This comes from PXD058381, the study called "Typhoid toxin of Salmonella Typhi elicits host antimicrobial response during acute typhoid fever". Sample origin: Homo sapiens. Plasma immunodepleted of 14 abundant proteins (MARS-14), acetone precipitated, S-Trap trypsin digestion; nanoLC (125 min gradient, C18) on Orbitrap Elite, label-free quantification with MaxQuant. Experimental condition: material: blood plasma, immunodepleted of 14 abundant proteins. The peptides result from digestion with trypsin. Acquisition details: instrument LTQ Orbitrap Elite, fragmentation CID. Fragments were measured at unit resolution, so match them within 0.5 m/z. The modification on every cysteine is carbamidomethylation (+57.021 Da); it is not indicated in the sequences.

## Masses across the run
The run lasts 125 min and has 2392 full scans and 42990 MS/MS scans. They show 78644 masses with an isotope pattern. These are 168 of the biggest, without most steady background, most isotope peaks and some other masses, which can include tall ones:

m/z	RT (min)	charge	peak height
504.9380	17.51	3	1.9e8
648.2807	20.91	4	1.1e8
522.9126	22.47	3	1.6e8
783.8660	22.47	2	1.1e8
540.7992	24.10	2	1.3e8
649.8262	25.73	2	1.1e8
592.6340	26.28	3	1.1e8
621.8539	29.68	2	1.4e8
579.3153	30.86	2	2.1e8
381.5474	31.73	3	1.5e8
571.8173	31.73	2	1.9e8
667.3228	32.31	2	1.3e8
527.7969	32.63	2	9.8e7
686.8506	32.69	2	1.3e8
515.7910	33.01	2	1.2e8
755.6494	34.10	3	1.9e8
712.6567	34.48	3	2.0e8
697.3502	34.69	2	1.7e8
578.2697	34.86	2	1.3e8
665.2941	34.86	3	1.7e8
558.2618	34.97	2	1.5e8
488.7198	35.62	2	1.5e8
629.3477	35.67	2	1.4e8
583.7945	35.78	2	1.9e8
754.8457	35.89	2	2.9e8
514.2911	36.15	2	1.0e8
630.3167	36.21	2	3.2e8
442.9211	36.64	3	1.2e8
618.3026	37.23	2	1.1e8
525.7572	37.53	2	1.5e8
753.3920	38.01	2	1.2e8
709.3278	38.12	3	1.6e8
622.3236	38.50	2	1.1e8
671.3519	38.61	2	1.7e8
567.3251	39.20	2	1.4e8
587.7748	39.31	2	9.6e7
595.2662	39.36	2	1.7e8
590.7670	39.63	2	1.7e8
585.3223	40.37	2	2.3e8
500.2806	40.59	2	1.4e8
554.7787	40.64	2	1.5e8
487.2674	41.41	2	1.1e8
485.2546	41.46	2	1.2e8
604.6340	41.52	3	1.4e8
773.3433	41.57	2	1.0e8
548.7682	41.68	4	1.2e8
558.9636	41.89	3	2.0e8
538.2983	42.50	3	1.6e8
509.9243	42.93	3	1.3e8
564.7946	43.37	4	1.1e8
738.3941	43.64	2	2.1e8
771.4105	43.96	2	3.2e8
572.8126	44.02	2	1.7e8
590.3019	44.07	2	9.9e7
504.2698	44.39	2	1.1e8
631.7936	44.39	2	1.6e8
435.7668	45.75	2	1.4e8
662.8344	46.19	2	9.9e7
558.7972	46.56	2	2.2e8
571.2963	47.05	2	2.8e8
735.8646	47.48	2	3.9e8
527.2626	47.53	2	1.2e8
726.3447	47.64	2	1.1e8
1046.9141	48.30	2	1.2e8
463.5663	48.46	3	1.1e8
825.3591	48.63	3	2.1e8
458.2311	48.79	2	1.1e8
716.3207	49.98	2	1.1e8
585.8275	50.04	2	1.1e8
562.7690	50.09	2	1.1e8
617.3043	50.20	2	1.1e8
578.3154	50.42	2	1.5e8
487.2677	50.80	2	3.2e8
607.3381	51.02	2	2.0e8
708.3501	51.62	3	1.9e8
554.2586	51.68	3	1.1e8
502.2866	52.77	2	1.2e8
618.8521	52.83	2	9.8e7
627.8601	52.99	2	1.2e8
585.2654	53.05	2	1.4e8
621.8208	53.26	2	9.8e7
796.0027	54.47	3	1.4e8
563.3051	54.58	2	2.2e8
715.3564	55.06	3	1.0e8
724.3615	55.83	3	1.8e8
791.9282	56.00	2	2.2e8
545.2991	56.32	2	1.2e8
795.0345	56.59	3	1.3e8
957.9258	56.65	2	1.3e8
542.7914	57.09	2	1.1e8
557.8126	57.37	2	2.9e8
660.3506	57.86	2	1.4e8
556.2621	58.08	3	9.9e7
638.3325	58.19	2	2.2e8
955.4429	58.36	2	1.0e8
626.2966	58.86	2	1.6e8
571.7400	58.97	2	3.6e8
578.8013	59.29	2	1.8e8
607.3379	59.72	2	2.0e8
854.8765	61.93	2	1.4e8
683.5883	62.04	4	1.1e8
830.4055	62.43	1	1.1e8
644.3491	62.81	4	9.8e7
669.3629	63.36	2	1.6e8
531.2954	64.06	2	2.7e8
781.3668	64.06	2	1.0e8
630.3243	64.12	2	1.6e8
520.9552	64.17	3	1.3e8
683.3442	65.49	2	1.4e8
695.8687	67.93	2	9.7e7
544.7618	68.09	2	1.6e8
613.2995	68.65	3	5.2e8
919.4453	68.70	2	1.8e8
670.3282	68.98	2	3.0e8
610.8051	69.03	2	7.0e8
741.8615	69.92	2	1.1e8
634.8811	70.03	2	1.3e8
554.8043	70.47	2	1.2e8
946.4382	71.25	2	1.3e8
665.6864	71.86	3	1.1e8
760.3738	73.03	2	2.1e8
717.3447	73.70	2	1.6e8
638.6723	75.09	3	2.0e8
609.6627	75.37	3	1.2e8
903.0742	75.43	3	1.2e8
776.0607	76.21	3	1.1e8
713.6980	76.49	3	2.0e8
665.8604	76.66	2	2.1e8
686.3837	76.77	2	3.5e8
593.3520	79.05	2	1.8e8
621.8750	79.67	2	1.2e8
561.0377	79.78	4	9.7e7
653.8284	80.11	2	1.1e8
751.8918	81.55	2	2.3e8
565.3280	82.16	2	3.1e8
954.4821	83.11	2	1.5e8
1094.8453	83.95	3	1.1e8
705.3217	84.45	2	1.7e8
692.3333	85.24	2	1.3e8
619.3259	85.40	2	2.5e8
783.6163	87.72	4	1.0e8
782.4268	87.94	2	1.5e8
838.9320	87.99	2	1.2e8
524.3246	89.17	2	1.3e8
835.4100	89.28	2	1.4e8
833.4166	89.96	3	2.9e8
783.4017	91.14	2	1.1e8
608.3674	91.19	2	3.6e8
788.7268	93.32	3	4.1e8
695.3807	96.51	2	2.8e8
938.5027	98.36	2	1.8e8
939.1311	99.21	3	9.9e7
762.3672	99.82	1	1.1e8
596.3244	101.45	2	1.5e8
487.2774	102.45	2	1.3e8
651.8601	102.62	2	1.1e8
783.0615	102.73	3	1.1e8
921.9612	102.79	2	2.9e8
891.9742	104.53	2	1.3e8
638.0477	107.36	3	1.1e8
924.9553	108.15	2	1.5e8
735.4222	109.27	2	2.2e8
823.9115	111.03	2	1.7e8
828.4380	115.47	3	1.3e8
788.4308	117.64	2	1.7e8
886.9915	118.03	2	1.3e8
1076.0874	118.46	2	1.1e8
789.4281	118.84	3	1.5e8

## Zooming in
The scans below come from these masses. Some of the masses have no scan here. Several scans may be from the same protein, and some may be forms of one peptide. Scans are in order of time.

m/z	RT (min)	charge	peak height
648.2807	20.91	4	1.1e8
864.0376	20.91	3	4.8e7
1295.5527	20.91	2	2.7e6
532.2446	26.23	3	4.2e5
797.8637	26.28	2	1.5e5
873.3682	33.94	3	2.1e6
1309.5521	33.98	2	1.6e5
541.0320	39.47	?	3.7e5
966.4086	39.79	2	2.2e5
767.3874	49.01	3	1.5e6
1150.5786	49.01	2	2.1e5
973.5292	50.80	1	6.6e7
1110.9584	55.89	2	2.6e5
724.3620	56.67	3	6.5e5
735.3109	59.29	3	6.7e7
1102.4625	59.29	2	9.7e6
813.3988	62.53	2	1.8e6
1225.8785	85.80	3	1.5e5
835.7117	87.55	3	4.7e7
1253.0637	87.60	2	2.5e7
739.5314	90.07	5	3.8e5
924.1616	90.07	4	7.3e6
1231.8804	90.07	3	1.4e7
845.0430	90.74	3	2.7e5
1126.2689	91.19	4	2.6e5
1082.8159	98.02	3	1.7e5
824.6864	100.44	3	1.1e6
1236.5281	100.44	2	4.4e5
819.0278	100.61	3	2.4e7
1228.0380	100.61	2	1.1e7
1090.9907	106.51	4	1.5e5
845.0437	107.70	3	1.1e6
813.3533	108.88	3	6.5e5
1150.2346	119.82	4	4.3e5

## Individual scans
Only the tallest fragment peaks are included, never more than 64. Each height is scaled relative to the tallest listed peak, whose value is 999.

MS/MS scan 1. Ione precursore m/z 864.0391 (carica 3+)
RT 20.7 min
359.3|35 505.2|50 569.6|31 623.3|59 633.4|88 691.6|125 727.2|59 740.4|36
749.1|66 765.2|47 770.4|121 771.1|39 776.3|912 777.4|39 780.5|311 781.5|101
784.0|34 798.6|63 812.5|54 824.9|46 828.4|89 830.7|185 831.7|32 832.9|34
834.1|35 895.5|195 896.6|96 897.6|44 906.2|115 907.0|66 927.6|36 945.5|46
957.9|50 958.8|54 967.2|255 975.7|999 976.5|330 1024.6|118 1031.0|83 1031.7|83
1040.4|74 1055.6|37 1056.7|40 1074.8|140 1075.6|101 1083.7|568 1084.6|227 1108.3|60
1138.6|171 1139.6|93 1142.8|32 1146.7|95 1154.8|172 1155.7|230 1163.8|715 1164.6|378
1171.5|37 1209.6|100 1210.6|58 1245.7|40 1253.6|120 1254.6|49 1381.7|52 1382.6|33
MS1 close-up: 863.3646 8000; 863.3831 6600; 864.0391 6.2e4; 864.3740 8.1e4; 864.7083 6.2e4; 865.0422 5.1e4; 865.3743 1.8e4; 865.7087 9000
Proposed peptide: TYCSEPEKVDKDNEDFQESNR, almost certain, 99%
Source protein: Ceruloplasmin (CP, P00450)
Annotated peaks:
975.7 y16²⁺
776.3 y19³⁺
1163.8 y19²⁺
1083.7 y18²⁺
780.5 y6
895.5 y7
830.7 y20³⁺
1138.6 y9
1074.8 y18-H2O²⁺
691.6 y11²⁺
1253.6 y10
1024.6 y8
906.2 b15²⁺
781.5 y6 isotope
1209.6 b10
896.6 y7 isotope
1139.6 y9 isotope
633.4 y5
749.1 y12²⁺
798.6 y13²⁺
1108.3 b18²⁺
623.3 b5-H2O
1210.6 b10 isotope
1381.7 y11
505.2 y4
1254.6 y10 isotope
359.3 y3-NH3
784.0 b13²⁺
1382.6 y11 isotope

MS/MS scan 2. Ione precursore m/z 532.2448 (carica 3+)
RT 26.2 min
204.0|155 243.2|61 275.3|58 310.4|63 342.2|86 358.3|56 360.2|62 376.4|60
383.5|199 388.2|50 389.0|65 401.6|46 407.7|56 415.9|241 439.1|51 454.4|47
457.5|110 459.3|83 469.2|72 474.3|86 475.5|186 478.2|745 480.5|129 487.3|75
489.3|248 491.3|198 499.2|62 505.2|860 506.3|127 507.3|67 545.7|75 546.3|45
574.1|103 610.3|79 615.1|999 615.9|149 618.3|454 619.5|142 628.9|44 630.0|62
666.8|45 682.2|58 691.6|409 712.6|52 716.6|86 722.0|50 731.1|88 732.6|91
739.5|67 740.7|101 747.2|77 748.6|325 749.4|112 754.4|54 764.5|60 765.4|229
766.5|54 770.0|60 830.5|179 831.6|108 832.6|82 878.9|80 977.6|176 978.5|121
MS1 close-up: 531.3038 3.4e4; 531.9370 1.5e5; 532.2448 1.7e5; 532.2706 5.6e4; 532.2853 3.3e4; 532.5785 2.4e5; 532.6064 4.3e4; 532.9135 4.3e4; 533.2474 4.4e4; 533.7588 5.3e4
Proposed peptide: VNKDDEEFIES[Formyl]NK, highly likely, 90%
Source protein: Ceruloplasmin (CP, P00450)
Annotated peaks:
505.2 y4
618.3 y5
691.6 y11²⁺
748.6 y12²⁺
489.3 b8²⁺
415.9 b7²⁺
765.4 y6
383.5 y6²⁺
830.5 b7
977.6 b8
619.5 y5 isotope
480.5 b8-H2O²⁺
506.3 y4 isotope
978.5 b8 isotope
457.5 b4
831.6 b7 isotope
342.2 b3
610.3 b10²⁺
487.3 y4-H2O
243.2 y2-H2O
376.4 y3
358.3 y3-H2O
766.5 y6 isotope

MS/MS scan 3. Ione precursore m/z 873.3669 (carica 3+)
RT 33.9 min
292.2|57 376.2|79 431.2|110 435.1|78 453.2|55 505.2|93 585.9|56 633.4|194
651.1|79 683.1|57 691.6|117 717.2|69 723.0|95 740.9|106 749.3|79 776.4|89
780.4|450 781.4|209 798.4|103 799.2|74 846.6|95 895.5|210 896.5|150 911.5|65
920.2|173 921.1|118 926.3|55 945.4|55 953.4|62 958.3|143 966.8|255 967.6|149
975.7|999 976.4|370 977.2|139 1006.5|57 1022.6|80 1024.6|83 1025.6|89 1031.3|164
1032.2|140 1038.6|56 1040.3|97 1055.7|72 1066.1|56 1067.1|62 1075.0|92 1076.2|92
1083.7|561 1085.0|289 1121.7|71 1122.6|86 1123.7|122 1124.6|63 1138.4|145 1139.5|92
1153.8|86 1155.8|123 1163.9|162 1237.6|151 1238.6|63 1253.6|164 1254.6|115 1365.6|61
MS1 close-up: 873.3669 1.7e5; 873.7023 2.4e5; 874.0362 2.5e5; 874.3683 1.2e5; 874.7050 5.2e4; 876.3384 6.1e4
Compared with scan 1, this peptide measures about 27.98 Da heavier. Shared peaks include that scan's y8, y9, y10, y11²⁺, y16²⁺, y18²⁺, y19²⁺ and y19³⁺. Shifted by that mass, divided by the ion's charge: scan 1's b10 to 1237.6, b15²⁺ to 920.2.
Proposed peptide: [Formyl]-TYCSEPEKVDKDNEDFQESNR, more likely than not, 80% or T[Formyl]YCSEPEKVDKDNEDFQESNR, less likely, 5%
These differ only in where the modification sits.
Source protein: Ceruloplasmin (CP, P00450)
Annotated peaks (best match):
975.7 y16²⁺
1083.7 y18²⁺
780.4 y6
895.5 y7
781.4 y6 isotope
633.4 y5
920.2 b15²⁺
1253.6 y10
1163.9 y19²⁺
1237.6 b10
896.5 y7 isotope
1138.4 y9
691.6 y11²⁺
1254.6 y10 isotope
740.9 b12²⁺
1040.3 y17²⁺
723.0 y18³⁺
505.2 y4
1139.5 y9 isotope
776.4 y19³⁺
1024.6 y8
376.2 y3
1238.6 b10 isotope
1365.6 b11
453.2 b3

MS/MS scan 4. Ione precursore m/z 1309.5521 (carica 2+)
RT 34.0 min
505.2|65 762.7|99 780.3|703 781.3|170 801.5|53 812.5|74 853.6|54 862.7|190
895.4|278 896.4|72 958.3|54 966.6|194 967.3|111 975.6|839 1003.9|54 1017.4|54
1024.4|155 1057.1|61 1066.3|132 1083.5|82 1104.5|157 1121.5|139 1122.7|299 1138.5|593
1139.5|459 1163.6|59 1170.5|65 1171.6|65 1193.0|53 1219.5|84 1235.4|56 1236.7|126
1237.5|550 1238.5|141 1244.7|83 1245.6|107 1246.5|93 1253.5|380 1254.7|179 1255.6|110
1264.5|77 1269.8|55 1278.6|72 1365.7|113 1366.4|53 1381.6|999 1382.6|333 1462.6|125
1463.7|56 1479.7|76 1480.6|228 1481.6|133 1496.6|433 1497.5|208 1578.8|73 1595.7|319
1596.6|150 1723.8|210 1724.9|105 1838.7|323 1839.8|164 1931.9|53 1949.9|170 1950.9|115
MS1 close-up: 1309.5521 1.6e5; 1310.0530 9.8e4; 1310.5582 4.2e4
Compared with scan 1, this peptide measures about 27.99 Da heavier. Recurring here: scan 1's y7, y8, y9, y10, y11, y16²⁺, y18²⁺ and y19²⁺. Moved by the same mass: that scan's b10 to 1237.5.
Proposed peptide: [Formyl]-TYCSEPEKVDKDNEDFQESNR, highly likely, 85% or T[Formyl]YCSEPEKVDKDNEDFQESNR, less likely, 5%
These differ only in where the modification sits.
Source protein: Ceruloplasmin (CP, P00450)
Annotated peaks (best match):
1381.6 y11
975.6 y16²⁺
780.3 y6
1138.5 y9
1237.5 b10
1139.5 y9 isotope
1496.6 y12
1253.5 y10
1382.6 y11 isotope
1838.7 b15
1595.7 y13
895.4 y7
1480.6 b12
1723.8 y14
1497.5 y12 isotope
966.6 y16-H2O²⁺
862.7 y14²⁺ or b14²⁺
1254.7 y10 isotope
1949.9 y16
781.3 y6 isotope
1839.8 b15 isotope
1104.5 b9-H2O
1024.4 y8
1596.6 y13 isotope
1238.5 b10 isotope
1121.5 y9-NH3
1481.6 b12 isotope
1462.6 b12-H2O
1950.9 y16 isotope
1365.7 b11
1724.9 y14 isotope
1219.5 b10-H2O
1083.5 y18²⁺
1578.8 y13-NH3
896.4 y7 isotope
505.2 y4
1163.6 y19²⁺
1235.4 y10-H2O
1931.9 y16-H2O

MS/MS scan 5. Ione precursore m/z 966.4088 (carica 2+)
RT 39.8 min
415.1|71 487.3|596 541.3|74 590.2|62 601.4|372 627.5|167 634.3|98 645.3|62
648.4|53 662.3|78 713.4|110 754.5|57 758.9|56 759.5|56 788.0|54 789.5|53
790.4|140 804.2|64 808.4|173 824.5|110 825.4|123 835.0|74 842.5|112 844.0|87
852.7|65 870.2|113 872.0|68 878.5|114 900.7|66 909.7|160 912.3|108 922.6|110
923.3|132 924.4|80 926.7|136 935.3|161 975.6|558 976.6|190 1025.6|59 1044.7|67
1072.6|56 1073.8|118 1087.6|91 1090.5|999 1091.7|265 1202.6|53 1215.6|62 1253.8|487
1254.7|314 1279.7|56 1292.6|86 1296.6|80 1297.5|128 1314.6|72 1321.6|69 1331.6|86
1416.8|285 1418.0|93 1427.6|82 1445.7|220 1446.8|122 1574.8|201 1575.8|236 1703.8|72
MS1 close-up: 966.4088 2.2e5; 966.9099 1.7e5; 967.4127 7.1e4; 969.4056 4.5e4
Proposed peptide: NNEGTYYS[Formyl]PNYNPQSR, highly likely, 90%
Source protein: Ceruloplasmin (CP, P00450)
Annotated peaks:
1090.5 y9
487.3 y4
975.6 y8
1253.8 y10
601.4 y5
1254.7 y10 isotope
1416.8 y11
1091.7 y9 isotope
1575.8 y13 isotope
1445.7 b12
1574.8 y13
976.6 y8 isotope
627.5 y10²⁺
909.7 y15²⁺
825.4 b7-NH3
1446.8 b12 isotope
878.5 y7
842.5 b7
824.5 b7-H2O
1331.6 b11
1427.6 b12-H2O
662.3 b6-NH3
1703.8 y14
1314.6 b11-NH3
415.1 b4
852.7 y14²⁺
1072.6 y9-H2O
759.5 y12²⁺
788.0 y13²⁺

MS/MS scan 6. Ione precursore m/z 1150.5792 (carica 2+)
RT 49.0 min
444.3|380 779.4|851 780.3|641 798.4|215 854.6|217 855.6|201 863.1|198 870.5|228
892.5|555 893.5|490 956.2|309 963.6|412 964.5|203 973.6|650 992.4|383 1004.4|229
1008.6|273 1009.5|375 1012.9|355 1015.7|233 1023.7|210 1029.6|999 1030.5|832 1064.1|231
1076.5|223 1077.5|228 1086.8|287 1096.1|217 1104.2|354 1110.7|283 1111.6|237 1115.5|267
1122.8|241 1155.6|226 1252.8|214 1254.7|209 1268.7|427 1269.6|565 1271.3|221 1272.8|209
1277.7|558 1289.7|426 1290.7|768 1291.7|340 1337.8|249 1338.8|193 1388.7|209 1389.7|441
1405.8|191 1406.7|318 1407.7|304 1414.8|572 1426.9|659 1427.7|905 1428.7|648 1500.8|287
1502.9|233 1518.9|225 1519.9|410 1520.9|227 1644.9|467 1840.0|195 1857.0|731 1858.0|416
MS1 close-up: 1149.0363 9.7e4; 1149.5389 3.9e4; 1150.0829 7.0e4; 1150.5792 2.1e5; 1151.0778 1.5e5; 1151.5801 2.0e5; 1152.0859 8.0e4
Proposed peptide: KLISVDTEHSNIYLQN[Deamidated]GPDR, almost certain, 99%
Source protein: Ceruloplasmin (CP, P00450)
Annotated peaks:
1857.0 b16
973.6 y17²⁺
1414.8 y12
1277.7 y11
1644.9 y14
1858.0 b16 isotope
963.6 y8
444.3 y4
1086.8 y19²⁺
1500.8 b13
1110.7 b10
1337.8 b12
1111.6 b10 isotope
1076.5 y9
1023.7 b9
964.5 y8 isotope
1840.0 b16-NH3
1338.8 b12 isotope

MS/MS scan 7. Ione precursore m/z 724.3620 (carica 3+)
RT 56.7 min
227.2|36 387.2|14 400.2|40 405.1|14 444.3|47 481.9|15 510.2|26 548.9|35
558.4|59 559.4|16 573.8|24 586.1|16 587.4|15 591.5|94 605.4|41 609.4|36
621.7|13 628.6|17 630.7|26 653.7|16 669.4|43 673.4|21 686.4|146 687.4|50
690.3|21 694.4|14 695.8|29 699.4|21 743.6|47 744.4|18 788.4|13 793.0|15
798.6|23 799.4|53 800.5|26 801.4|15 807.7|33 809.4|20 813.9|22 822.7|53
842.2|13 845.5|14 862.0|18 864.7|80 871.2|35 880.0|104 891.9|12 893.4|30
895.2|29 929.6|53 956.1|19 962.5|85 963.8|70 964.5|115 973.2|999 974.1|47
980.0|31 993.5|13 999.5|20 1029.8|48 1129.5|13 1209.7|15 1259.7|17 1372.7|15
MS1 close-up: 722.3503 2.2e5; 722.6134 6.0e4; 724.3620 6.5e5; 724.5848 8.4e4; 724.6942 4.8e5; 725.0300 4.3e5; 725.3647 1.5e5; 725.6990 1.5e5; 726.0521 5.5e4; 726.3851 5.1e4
Proposed peptide: LISVDTEHSNIYLQNGPDR, almost certain, 99%
Source protein: Ceruloplasmin (CP, P00450)
Annotated peaks:
973.2 y17²⁺
686.4 y6
880.0 y15²⁺
962.5 y8
864.7 b15²⁺
558.4 y5
822.7 y14²⁺
799.4 y7
929.6 y16²⁺
687.4 y6 isotope
1029.8 y18²⁺
743.6 b13²⁺
444.3 y4
669.4 y6-NH3
605.4 b11²⁺
400.2 y7²⁺
227.2 b2
807.7 b14²⁺
800.5 y7 isotope
510.2 b5-H2O
798.6 b14-H2O²⁺
559.4 y5 isotope
1372.7 b12
1209.7 b11

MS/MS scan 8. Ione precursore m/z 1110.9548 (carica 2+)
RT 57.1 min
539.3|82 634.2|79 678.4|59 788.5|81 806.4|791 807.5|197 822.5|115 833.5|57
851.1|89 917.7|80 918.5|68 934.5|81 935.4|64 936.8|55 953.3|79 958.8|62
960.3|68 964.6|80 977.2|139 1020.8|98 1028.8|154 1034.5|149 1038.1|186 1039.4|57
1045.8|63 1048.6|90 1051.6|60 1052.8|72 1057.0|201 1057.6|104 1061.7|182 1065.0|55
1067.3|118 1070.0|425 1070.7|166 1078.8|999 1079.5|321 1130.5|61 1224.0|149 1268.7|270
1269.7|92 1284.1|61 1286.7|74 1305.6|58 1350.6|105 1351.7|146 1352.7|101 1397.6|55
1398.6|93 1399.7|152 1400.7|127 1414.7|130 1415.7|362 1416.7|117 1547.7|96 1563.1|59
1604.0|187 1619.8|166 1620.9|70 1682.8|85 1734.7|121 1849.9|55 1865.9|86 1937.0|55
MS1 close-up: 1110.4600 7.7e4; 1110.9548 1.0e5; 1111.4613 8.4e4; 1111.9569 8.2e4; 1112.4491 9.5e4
Proposed peptide: MHSM[Oxidation]N[Deamidated]GFMYGNQPGLTMCK, more likely than not, 65% or M[Oxidation]HSMN[Deamidated]GFMYGNQPGLTMCK, less likely, 30%
These differ only in where the modification sits.
Source protein: Ceruloplasmin (CP, P00450)
Annotated peaks (best match):
806.4 y7
1415.7 b12
1268.7 y11
807.5 y7 isotope
1604.0 y14
1038.1 b18²⁺
1399.7 y12
977.2 y17²⁺
1400.7 y12 isotope
1416.7 b12 isotope
822.5 b7
1398.6 b12-NH3
1269.7 y11 isotope
1048.6 y9
851.1 y15-H2O²⁺
1865.9 y16
1682.8 b15
539.3 y4
934.5 y8
788.5 y7-H2O
917.7 y8-NH3
953.3 b8
1045.8 y18²⁺
1397.6 b12-H2O

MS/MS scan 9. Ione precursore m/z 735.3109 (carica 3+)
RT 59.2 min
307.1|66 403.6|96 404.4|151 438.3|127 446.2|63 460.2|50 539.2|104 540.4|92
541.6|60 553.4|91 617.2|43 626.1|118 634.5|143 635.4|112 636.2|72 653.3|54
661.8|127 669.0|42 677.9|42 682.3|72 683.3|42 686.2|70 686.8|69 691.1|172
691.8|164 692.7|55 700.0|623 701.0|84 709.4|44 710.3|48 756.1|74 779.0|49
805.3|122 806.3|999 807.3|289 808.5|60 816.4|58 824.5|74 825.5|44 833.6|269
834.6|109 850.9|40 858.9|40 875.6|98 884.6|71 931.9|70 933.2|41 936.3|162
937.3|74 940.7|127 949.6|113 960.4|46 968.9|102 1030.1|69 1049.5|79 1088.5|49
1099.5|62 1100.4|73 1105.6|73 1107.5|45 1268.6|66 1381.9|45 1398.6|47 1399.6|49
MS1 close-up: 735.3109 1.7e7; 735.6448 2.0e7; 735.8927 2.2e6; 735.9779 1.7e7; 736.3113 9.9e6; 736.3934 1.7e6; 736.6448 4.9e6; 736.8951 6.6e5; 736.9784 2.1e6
Proposed peptide: MHSMNGFMYGNQPGLTMCK, almost certain, 99%
Source protein: Ceruloplasmin (CP, P00450)
Annotated peaks:
806.3 y7
700.0 b12²⁺
807.3 y7 isotope
833.6 b15²⁺
936.3 b8
438.3 y3
940.7 b17-H2O²⁺ or b17-NH3²⁺
805.3 b7
949.6 b17²⁺
539.2 y4
403.6 y7²⁺ or b7²⁺
553.4 y10²⁺
937.3 b8 isotope
1105.6 y10
307.1 y2
1268.6 y11
1099.5 b9
1399.6 y12
1088.5 y10-NH3
1398.6 b12
709.4 y6

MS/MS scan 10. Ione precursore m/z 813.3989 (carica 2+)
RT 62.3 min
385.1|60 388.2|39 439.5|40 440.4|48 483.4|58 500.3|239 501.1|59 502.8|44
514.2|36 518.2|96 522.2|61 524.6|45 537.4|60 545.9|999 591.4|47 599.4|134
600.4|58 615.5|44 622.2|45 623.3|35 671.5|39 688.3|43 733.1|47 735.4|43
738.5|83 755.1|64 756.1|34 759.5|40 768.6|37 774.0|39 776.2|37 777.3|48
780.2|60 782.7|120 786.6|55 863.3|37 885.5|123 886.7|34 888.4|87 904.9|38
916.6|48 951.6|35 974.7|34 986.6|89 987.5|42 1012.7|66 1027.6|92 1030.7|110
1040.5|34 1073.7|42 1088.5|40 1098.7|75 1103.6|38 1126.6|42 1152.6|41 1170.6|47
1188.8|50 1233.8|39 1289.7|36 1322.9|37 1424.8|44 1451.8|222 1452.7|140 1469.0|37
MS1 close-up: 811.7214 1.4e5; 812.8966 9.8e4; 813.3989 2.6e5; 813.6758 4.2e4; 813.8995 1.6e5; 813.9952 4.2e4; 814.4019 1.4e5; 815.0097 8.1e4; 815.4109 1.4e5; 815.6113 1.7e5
Proposed peptide: [Formyl]-QYTDSTFRVPVER, highly likely, 90%
Source protein: Ceruloplasmin (CP, P00450)
Annotated peaks:
545.9 y9²⁺
500.3 y4
1451.8 b12
1452.7 b12 isotope
599.4 y5
885.5 y7-NH3
518.2 b4-H2O
1027.6 b8
986.6 y8-NH3
738.5 y6-NH3
600.4 y5 isotope
483.4 y4-NH3
735.4 y12²⁺
1073.7 y9-NH3
1126.6 b9
987.5 y8-NH3 isotope
1289.7 y11-NH3
623.3 b5

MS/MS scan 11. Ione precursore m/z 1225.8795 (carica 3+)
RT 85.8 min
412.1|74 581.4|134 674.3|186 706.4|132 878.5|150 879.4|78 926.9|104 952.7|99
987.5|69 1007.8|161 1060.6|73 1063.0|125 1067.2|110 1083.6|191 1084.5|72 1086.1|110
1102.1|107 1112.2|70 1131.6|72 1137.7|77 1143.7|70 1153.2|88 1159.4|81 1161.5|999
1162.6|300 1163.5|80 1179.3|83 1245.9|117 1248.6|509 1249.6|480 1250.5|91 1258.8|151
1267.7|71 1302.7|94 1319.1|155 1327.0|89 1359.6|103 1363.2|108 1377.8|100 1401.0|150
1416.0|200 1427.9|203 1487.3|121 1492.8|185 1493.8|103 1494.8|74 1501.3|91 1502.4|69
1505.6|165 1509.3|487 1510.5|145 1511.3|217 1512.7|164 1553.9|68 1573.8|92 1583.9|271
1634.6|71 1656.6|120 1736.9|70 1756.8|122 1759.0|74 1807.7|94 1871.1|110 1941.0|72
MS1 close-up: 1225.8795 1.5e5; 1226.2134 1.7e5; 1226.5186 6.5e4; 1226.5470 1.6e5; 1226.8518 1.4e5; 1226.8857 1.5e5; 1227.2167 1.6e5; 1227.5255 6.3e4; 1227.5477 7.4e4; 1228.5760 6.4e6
Proposed peptide: AD[Dehydrated]DKVYPGEQYTYMLLATEEQSPGEGDGNCVTR, less likely, 30% or ADD[Dehydrated]KVYPGEQYTYMLLATEEQSPGEGDGNCVTR, less likely, 30% or ADDKVYPGEQYT[Dehydrated]YMLLATEEQSPGEGDGNCVTR, less likely, 15% or ADDKVYPGE[Dehydrated]QYTYMLLATEEQSPGEGDGNCVTR, less likely, 10%
These differ only in where the modification sits.
Source protein: Ceruloplasmin (CP, P00450)
Annotated peaks (best match):
1161.5 y11
1248.6 y12 or b11
1162.6 y11 isotope
674.3 b6
1492.8 y27-H2O²⁺
1505.6 y14
1512.7 b13
878.5 y8
581.4 y11²⁺
706.4 y6
1756.8 b15
1086.1 b19²⁺
1359.6 y13-NH3
879.4 y8 isotope
412.1 b4
1131.6 y30³⁺
1941.0 b17
1634.6 y15

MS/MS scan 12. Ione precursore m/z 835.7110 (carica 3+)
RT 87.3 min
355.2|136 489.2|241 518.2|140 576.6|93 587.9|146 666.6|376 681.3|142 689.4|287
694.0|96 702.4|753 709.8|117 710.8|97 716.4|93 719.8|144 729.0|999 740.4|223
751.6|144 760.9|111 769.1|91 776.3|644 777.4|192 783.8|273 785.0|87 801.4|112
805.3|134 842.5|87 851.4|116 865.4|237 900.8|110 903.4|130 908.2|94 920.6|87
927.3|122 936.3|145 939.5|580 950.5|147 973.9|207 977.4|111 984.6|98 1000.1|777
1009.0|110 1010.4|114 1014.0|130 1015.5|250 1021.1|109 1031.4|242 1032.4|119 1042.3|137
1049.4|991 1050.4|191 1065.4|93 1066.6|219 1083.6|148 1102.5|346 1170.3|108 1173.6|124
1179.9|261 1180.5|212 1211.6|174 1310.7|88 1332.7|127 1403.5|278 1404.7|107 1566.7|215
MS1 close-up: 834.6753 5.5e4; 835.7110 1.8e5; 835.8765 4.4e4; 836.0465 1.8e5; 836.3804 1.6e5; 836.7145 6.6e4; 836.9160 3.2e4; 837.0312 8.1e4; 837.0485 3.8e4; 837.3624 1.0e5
Proposed peptide: SGAGTEDSACIPWAYYSTVDQVK, almost certain, 99%
Source protein: Ceruloplasmin (CP, P00450)
Annotated peaks:
729.0 y12²⁺
1049.4 b11
1000.1 b19-H2O²⁺
702.4 b14²⁺
776.3 b9 or y7
939.5 y8
666.6 b13²⁺
1102.5 y9
689.4 y6
1403.5 b14
783.8 b15²⁺
1179.9 b22²⁺
1031.4 b11-H2O
489.2 y4
865.4 y14²⁺ or b16²⁺
1066.6 b20²⁺ or y18²⁺
1566.7 b15
1050.4 b11 isotope
950.5 b18-H2O²⁺
936.3 b10
1173.6 y10
1032.4 b11-H2O isotope
900.8 y15²⁺
1009.0 b19²⁺
1404.7 b14 isotope

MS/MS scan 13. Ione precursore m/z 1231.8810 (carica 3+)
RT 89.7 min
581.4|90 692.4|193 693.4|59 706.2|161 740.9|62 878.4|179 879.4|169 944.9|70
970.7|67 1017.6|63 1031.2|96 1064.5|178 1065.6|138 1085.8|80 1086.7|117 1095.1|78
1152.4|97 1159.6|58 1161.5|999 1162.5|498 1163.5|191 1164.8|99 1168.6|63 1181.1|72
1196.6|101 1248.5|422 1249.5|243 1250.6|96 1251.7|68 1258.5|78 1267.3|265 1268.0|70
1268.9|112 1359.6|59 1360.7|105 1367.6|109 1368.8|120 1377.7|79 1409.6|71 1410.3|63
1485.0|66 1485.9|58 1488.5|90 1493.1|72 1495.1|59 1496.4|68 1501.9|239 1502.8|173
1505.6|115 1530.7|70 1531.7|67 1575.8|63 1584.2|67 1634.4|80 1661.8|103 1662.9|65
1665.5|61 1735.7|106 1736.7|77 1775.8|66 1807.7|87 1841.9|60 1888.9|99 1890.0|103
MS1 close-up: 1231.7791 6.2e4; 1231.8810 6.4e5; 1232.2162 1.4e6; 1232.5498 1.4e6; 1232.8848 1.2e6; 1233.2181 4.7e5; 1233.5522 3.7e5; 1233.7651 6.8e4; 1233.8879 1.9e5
Proposed peptide: ADDKVYPGEQYTYMLLATEEQSPGEGDGNCVTR, highly likely, 90%
Source protein: Ceruloplasmin (CP, P00450)
Annotated peaks:
1161.5 y11
1162.5 y11 isotope
1248.5 y12
1267.3 b22²⁺
1249.5 y12 isotope
1501.9 y27²⁺
692.4 b6
878.4 y8
1064.5 y10
706.2 y6
1065.6 y10 isotope
1505.6 y14
1367.6 b12
1735.7 y16
1661.8 b14
1488.5 y14-NH3
581.4 y11²⁺
1095.1 b19²⁺
1736.7 y16 isotope
1530.7 b13
1531.7 b13 isotope
1662.9 b14 isotope
693.4 b6 isotope
1359.6 y13-NH3
1159.6 b20²⁺

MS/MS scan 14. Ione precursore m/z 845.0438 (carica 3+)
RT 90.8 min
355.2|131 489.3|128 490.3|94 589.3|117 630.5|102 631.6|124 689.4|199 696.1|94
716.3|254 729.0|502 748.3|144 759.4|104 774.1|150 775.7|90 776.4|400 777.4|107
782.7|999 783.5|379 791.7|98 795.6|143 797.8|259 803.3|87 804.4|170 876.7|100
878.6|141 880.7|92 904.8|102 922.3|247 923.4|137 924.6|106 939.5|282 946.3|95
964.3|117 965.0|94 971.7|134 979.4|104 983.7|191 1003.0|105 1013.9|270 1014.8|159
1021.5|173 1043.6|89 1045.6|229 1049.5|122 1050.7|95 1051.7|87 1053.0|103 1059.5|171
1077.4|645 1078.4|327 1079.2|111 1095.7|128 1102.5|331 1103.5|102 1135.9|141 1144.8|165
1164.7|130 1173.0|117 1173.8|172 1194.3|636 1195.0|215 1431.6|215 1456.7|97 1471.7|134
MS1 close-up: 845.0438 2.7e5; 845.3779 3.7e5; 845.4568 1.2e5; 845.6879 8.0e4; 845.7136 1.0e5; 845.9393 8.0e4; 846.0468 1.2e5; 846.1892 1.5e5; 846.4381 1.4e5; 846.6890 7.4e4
Proposed peptide: [Formyl]-SGAGTEDSACIPWAYYSTVDQVK, less likely, 15% or SGAGTEDS[Formyl]ACIPWAYYSTVDQVK, less likely, 10% or S[Formyl]GAGTEDSACIPWAYYSTVDQVK, less likely, 5%
These differ only in where the modification sits.
Source protein: Ceruloplasmin (CP, P00450), if the peptide is right
Annotated peaks (best match):
1077.4 b11
1194.3 b22²⁺
729.0 y12²⁺
776.4 y7
1102.5 y9
1078.4 b11 isotope
939.5 y8
797.8 b15²⁺
716.3 b14²⁺
1431.6 b14
689.4 y6
804.4 b9
489.3 y4
964.3 b10
777.4 y7 isotope
759.4 y7-NH3
1103.5 y9 isotope
1456.7 y12
946.3 b10-H2O

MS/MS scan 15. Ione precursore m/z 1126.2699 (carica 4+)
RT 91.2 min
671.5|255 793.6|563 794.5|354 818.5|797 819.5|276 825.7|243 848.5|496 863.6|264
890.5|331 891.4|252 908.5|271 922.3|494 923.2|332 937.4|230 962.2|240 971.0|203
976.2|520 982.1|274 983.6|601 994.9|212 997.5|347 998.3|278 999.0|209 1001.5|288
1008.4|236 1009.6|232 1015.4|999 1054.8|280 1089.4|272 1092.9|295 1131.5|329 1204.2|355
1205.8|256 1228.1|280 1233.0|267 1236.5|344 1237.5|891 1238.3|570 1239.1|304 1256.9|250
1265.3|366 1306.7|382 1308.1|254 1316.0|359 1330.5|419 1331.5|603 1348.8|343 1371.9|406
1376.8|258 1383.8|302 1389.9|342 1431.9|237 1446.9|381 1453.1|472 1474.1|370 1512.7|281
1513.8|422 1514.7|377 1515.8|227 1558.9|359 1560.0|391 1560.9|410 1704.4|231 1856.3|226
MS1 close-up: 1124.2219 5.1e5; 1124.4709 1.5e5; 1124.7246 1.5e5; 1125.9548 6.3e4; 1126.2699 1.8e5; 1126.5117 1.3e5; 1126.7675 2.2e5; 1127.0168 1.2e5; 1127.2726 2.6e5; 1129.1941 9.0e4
Proposed peptide: RDTANLFPQTSLTLHM[Oxidation]WPDTEGTFNVECLTTDHYTGGMK picked at isotope +1, about even, 60% or RDTANLFPQTSLTLHM[Oxidation]WPDTEGTFN[Deamidated]VECLTTDHYTGGMK, less likely, 25%
Source protein: Ceruloplasmin (CP, P00450)
Annotated peaks (best match):
1015.4 b17²⁺
1237.5 y22²⁺
818.5 b7
793.6 y7
848.5 b15²⁺
922.3 b16²⁺
1330.5 y23²⁺
1560.0 b27²⁺
1558.9 b14
794.5 y7 isotope
997.5 b26³⁺
1236.5 b21²⁺
1389.9 b36³⁺
1131.5 y20²⁺ or b29³⁺
1383.8 y12
1512.7 y13
819.5 b7 isotope
982.1 y25³⁺
908.5 y8
863.6 y15²⁺
1205.8 y11-H2O
671.5 b6
937.4 y16²⁺

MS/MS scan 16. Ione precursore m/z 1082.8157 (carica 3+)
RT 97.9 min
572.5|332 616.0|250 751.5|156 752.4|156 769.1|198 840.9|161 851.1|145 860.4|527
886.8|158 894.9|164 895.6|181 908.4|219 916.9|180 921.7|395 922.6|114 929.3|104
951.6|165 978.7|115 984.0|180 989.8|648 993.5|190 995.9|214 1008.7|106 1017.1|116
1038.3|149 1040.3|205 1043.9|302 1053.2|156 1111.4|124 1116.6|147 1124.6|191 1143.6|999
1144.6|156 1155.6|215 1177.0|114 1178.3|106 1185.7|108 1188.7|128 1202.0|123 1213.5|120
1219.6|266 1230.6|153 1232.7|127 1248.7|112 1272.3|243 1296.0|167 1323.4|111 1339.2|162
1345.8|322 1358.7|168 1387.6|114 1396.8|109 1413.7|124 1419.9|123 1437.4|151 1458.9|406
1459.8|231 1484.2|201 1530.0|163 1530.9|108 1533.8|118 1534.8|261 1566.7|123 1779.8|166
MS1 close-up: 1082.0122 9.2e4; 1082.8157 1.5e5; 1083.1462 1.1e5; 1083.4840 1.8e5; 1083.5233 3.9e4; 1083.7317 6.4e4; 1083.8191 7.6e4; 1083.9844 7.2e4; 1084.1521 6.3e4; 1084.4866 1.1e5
Proposed peptide: VYPGEQYTYMLLATEEQSPGEGD[Dehydrated]GNCVTR, less likely, 25% or VYPGEQYTYMLLATEEQSPGEGDGNCVT[Dehydrated]R, less likely, 15%
These differ only in where the modification sits.
Source protein: Ceruloplasmin (CP, P00450), if the peptide is right
Annotated peaks (best match):
1143.6 y11
989.8 y9
860.4 y8
1458.9 b12
921.7 b8-NH3
572.5 y11²⁺
1345.8 b11
1043.9 b18-H2O²⁺
616.0 y12²⁺
1459.8 b12 isotope
1358.7 y13
951.6 y18²⁺
894.9 y17²⁺
1530.0 b13
1144.6 y11 isotope
1230.6 y12
1232.7 b10
1213.5 y12-NH3 or b22-H2O²⁺
922.6 b8-NH3 isotope
1530.9 b13 isotope

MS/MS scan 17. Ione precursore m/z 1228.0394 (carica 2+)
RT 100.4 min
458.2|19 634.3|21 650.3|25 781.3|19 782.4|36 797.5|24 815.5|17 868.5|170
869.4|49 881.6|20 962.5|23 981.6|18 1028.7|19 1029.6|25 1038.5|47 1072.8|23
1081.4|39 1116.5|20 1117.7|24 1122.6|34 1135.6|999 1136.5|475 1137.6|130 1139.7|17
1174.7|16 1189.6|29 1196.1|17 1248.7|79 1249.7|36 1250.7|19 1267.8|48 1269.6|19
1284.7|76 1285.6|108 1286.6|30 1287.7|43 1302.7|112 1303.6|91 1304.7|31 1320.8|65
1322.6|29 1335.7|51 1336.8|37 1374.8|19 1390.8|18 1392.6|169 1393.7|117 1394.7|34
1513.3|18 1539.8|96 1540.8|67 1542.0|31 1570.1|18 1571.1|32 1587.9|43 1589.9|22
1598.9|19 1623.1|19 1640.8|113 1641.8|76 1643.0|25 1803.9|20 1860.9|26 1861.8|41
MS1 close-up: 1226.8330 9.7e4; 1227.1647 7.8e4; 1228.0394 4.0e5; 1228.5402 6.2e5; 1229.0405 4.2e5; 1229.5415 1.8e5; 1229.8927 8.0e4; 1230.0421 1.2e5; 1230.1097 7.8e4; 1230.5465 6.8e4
Proposed peptide: MYSVNGYTFGSLPGLSMCAEDR, almost certain, 99%
Source protein: Ceruloplasmin (CP, P00450)
Annotated peaks:
1135.6 y10
1136.5 y10 isotope
868.5 y7
1392.6 y13
1393.7 y13 isotope
1640.8 y15
1302.7 b12-H2O
1539.8 y14
1248.7 y11
1641.8 y15 isotope
1540.8 y14 isotope
1320.8 b12
1335.7 y12
869.4 y7 isotope
1038.5 y9
1587.9 b15
1336.8 y12 isotope
1249.7 y11 isotope
1189.6 b11-H2O
1860.9 y17
650.3 y5
797.5 b7-H2O
1117.7 y10-H2O
634.3 b6-H2O
981.6 y8
815.5 b7

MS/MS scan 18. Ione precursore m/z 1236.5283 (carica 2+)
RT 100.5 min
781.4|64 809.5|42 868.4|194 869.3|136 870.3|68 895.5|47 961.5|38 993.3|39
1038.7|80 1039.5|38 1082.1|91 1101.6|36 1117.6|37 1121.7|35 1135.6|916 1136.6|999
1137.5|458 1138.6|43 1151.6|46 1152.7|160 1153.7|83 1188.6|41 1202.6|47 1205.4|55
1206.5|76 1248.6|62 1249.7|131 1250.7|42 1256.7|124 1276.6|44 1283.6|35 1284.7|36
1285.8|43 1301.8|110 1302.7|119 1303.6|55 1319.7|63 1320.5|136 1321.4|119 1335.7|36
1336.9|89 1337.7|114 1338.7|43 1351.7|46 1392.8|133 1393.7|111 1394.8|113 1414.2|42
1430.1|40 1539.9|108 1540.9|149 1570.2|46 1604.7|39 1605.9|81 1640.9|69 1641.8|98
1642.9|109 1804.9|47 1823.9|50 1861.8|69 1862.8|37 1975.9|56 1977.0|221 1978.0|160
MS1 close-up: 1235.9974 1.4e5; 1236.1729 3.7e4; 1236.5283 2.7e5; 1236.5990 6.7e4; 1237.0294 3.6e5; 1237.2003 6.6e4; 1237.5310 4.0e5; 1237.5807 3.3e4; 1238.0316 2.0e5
Relative to scan 17, the neutral mass is about 16.98 Da heavier. Shared peaks include scan 17's y7, y10, y11, y12, y13, y14 and y15. Moved by the same mass: that scan's b12 to 1337.7, b15 to 1604.7.
Proposed peptide: M[Oxidation]YSVN[Deamidated]GYTFGSLPGLSMCAEDR, highly likely, 90%
Source protein: Ceruloplasmin (CP, P00450)
Annotated peaks:
1135.6 y10
868.4 y7
869.3 y7 isotope
1320.5 b12-NH3
1392.8 y13
1321.4 b12-NH3 isotope
1337.7 b12
1393.7 y13 isotope
1539.9 y14
1206.5 b11-H2O
1640.9 y15
781.4 y6
1319.7 b12-H2O
1248.6 y11
1975.9 y18
1804.9 b17-H2O
1338.7 b12 isotope
1604.7 b15
1117.6 y10-H2O
1335.7 y12

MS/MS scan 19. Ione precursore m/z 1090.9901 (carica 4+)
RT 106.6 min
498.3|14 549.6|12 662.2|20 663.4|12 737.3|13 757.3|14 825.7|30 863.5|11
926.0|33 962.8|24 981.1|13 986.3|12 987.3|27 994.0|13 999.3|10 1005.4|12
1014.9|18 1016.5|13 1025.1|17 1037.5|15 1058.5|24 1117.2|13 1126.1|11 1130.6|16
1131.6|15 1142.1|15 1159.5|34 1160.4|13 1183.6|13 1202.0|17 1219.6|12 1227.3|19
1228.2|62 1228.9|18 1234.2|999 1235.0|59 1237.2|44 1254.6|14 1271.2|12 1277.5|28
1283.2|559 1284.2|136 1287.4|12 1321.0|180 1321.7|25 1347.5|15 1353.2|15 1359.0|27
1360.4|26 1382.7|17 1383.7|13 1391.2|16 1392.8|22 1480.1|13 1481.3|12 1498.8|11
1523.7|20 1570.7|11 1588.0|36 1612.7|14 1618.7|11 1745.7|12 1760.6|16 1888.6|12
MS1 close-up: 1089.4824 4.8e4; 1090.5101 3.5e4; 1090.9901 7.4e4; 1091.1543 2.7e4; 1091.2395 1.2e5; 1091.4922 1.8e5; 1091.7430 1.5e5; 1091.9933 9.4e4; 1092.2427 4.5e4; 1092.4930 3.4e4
Proposed peptide: DTANLFPQTSLTLHMW[Dioxidation]PDTEGTFNVECLTTDHYTGGMK, less likely, 30% or DTANLFPQTSLTLHM[Dioxidation]WPDTEGTFNVECLTTDHYTGGMK, less likely, 5%
These differ only in where the modification sits.
Source protein: Ceruloplasmin (CP, P00450), if the peptide is right
Annotated peaks (best match):
1234.2 y32³⁺
1283.2 y33³⁺
1321.0 y34³⁺
1237.2 y22²⁺
662.2 b6

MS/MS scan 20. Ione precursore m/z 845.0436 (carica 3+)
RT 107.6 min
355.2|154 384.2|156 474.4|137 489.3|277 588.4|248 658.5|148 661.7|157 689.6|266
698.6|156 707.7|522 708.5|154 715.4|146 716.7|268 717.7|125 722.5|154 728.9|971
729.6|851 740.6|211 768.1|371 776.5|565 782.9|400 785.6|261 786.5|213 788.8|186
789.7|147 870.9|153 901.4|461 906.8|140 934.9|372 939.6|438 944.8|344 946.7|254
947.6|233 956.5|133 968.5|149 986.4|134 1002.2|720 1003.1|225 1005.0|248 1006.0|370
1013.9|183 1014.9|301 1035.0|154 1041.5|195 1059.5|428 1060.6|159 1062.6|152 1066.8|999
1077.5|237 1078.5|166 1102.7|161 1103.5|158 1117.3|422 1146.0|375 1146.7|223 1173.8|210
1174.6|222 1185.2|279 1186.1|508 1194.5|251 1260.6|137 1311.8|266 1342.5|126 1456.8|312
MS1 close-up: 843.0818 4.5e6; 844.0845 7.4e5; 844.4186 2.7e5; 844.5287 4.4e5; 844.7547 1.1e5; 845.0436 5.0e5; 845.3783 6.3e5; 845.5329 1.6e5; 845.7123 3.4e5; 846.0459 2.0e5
Proposed peptide: [Formyl]-SGAGTEDSACIPWAYYSTVDQVK, less likely, 35% or S[Formyl]GAGTEDSACIPWAYYSTVDQVK, less likely, 30% or SGAGT[Formyl]EDSACIPWAYYSTVDQVK, less likely, 10%
These differ only in where the modification sits.
Source protein: Ceruloplasmin (CP, P00450), if the peptide is right
Annotated peaks (best match):
1066.8 y18²⁺
728.9 y12²⁺
1002.2 y17²⁺
776.5 y7
901.4 y15²⁺
939.6 y8
1059.5 b11-H2O
1117.3 y19²⁺
1146.0 y20²⁺
944.8 y16²⁺
1456.8 y12
1185.2 b22-H2O²⁺
489.3 y4
689.6 y6
785.6 y13²⁺
588.4 y5
1077.5 b11
1174.6 b12
1173.8 y10
1078.5 b11 isotope
1102.7 y9
1060.6 b11-H2O isotope
384.2 b5-H2O

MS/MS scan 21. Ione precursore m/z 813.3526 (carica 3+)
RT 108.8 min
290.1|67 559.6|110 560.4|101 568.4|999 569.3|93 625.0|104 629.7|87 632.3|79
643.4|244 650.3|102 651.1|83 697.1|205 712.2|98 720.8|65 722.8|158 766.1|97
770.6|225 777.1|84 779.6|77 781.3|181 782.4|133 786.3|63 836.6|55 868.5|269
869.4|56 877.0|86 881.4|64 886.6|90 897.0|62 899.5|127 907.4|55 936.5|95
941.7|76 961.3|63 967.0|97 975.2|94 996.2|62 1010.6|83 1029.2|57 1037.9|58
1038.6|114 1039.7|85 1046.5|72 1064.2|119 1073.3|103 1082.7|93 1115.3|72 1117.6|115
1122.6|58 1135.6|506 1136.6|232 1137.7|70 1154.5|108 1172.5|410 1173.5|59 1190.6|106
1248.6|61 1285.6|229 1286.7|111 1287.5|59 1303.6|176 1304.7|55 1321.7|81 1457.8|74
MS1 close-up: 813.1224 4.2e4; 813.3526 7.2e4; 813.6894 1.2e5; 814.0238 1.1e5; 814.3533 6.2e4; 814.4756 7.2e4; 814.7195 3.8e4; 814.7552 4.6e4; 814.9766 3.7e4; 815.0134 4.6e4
Relative to scan 17, the neutral mass is about 17.03 Da lighter. Recurring here: scan 17's y5, y7, y9, y10 and y11. Shifted by that mass: that scan's b12 to 1303.6.
Proposed peptide: MYSVN[Ammonia-loss]GYTFGSLPGLSMCAEDR, more likely than not, 65%
Source protein: Ceruloplasmin (CP, P00450), if the peptide is right
Annotated peaks:
568.4 y10²⁺
1135.6 y10
1172.5 b11-H2O
868.5 y7
643.4 b12-H2O²⁺
1136.6 y10 isotope
1285.6 b12-H2O
770.6 y14²⁺
697.1 y13²⁺
781.3 y6
1303.6 b12
899.5 b8
1117.6 y10-H2O
1038.6 y9
1286.7 b12-H2O isotope
1154.5 y21²⁺
1190.6 b11
625.0 y11²⁺
650.3 y5
975.2 b18²⁺
1039.7 y9 isotope
777.1 b15-H2O²⁺
1010.6 b19²⁺
632.3 y5-H2O
1457.8 b14
1046.5 b9
881.4 b8-H2O
1248.6 y11
1173.5 b11-H2O isotope
1029.2 y19²⁺
869.4 y7 isotope
1304.7 b12 isotope

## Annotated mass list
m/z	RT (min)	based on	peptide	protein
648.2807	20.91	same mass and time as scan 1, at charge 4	TYCSEPEKVDKDNEDFQESNR	CP
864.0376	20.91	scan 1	TYCSEPEKVDKDNEDFQESNR	CP
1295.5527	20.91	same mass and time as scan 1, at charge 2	TYCSEPEKVDKDNEDFQESNR	CP
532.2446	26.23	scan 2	VNKDDEEFIES[Formyl]NK	CP
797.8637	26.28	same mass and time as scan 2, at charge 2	VNKDDEEFIES[Formyl]NK	CP
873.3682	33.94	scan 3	[Formyl]-TYCSEPEKVDKDNEDFQESNR (site uncertain)	CP
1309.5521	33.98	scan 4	[Formyl]-TYCSEPEKVDKDNEDFQESNR (site uncertain)	CP
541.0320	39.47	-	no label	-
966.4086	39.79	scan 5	NNEGTYYS[Formyl]PNYNPQSR	CP
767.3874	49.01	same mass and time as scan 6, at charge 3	KLISVDTEHSNIYLQN[Deamidated]GPDR	CP
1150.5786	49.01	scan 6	KLISVDTEHSNIYLQN[Deamidated]GPDR	CP
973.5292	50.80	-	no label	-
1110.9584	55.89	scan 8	MHSM[Oxidation]N[Deamidated]GFMYGNQPGLTMCK (site uncertain)	CP
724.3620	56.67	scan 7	LISVDTEHSNIYLQNGPDR	CP
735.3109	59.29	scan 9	MHSMNGFMYGNQPGLTMCK	CP
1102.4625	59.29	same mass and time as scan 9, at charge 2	MHSMNGFMYGNQPGLTMCK	CP
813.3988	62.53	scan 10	[Formyl]-QYTDSTFRVPVER	CP
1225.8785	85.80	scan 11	AD[Dehydrated]DKVYPGEQYTYMLLATEEQSPGEGDGNCVTR (site uncertain)	CP
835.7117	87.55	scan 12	SGAGTEDSACIPWAYYSTVDQVK	CP
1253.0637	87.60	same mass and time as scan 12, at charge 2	SGAGTEDSACIPWAYYSTVDQVK	CP
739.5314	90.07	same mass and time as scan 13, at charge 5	ADDKVYPGEQYTYMLLATEEQSPGEGDGNCVTR	CP
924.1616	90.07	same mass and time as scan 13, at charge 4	ADDKVYPGEQYTYMLLATEEQSPGEGDGNCVTR	CP
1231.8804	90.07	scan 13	ADDKVYPGEQYTYMLLATEEQSPGEGDGNCVTR	CP
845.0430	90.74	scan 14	[Formyl]-SGAGTEDSACIPWAYYSTVDQVK (only a guess)	CP, if the peptide is right
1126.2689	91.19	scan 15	RDTANLFPQTSLTLHM[Oxidation]WPDTEGTFNVECLTTDHYTGGMK picked at isotope +1 (modification uncertain)	CP
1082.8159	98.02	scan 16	VYPGEQYTYMLLATEEQSPGEGD[Dehydrated]GNCVTR (only a guess)	CP, if the peptide is right
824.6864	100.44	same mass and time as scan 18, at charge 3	M[Oxidation]YSVN[Deamidated]GYTFGSLPGLSMCAEDR	CP
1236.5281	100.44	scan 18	M[Oxidation]YSVN[Deamidated]GYTFGSLPGLSMCAEDR	CP
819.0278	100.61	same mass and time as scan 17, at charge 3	MYSVNGYTFGSLPGLSMCAEDR	CP
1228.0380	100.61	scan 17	MYSVNGYTFGSLPGLSMCAEDR	CP
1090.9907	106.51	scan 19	DTANLFPQTSLTLHMW[Dioxidation]PDTEGTFNVECLTTDHYTGGMK (only a guess)	CP, if the peptide is right
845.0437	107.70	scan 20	[Formyl]-SGAGTEDSACIPWAYYSTVDQVK (only a guess)	CP, if the peptide is right
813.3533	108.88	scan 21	MYSVN[Ammonia-loss]GYTFGSLPGLSMCAEDR (uncertain)	CP, if the peptide is right
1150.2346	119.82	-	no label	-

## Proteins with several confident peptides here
- Scans 1, 2, 3, 4, 5, 6, 7, 8, 9, 10, 11, 12, 13, 15, 17 and 18: 11 peptides of Ceruloplasmin (CP, P00450). These scans cover residues 43-62, 145-177, 238-280, 485-500, 620-638, 672-710, 786-798, 865-887 and 945-957 of its 1065 residues. Scans 14, 16, 19, 20 and 21 may belong here too.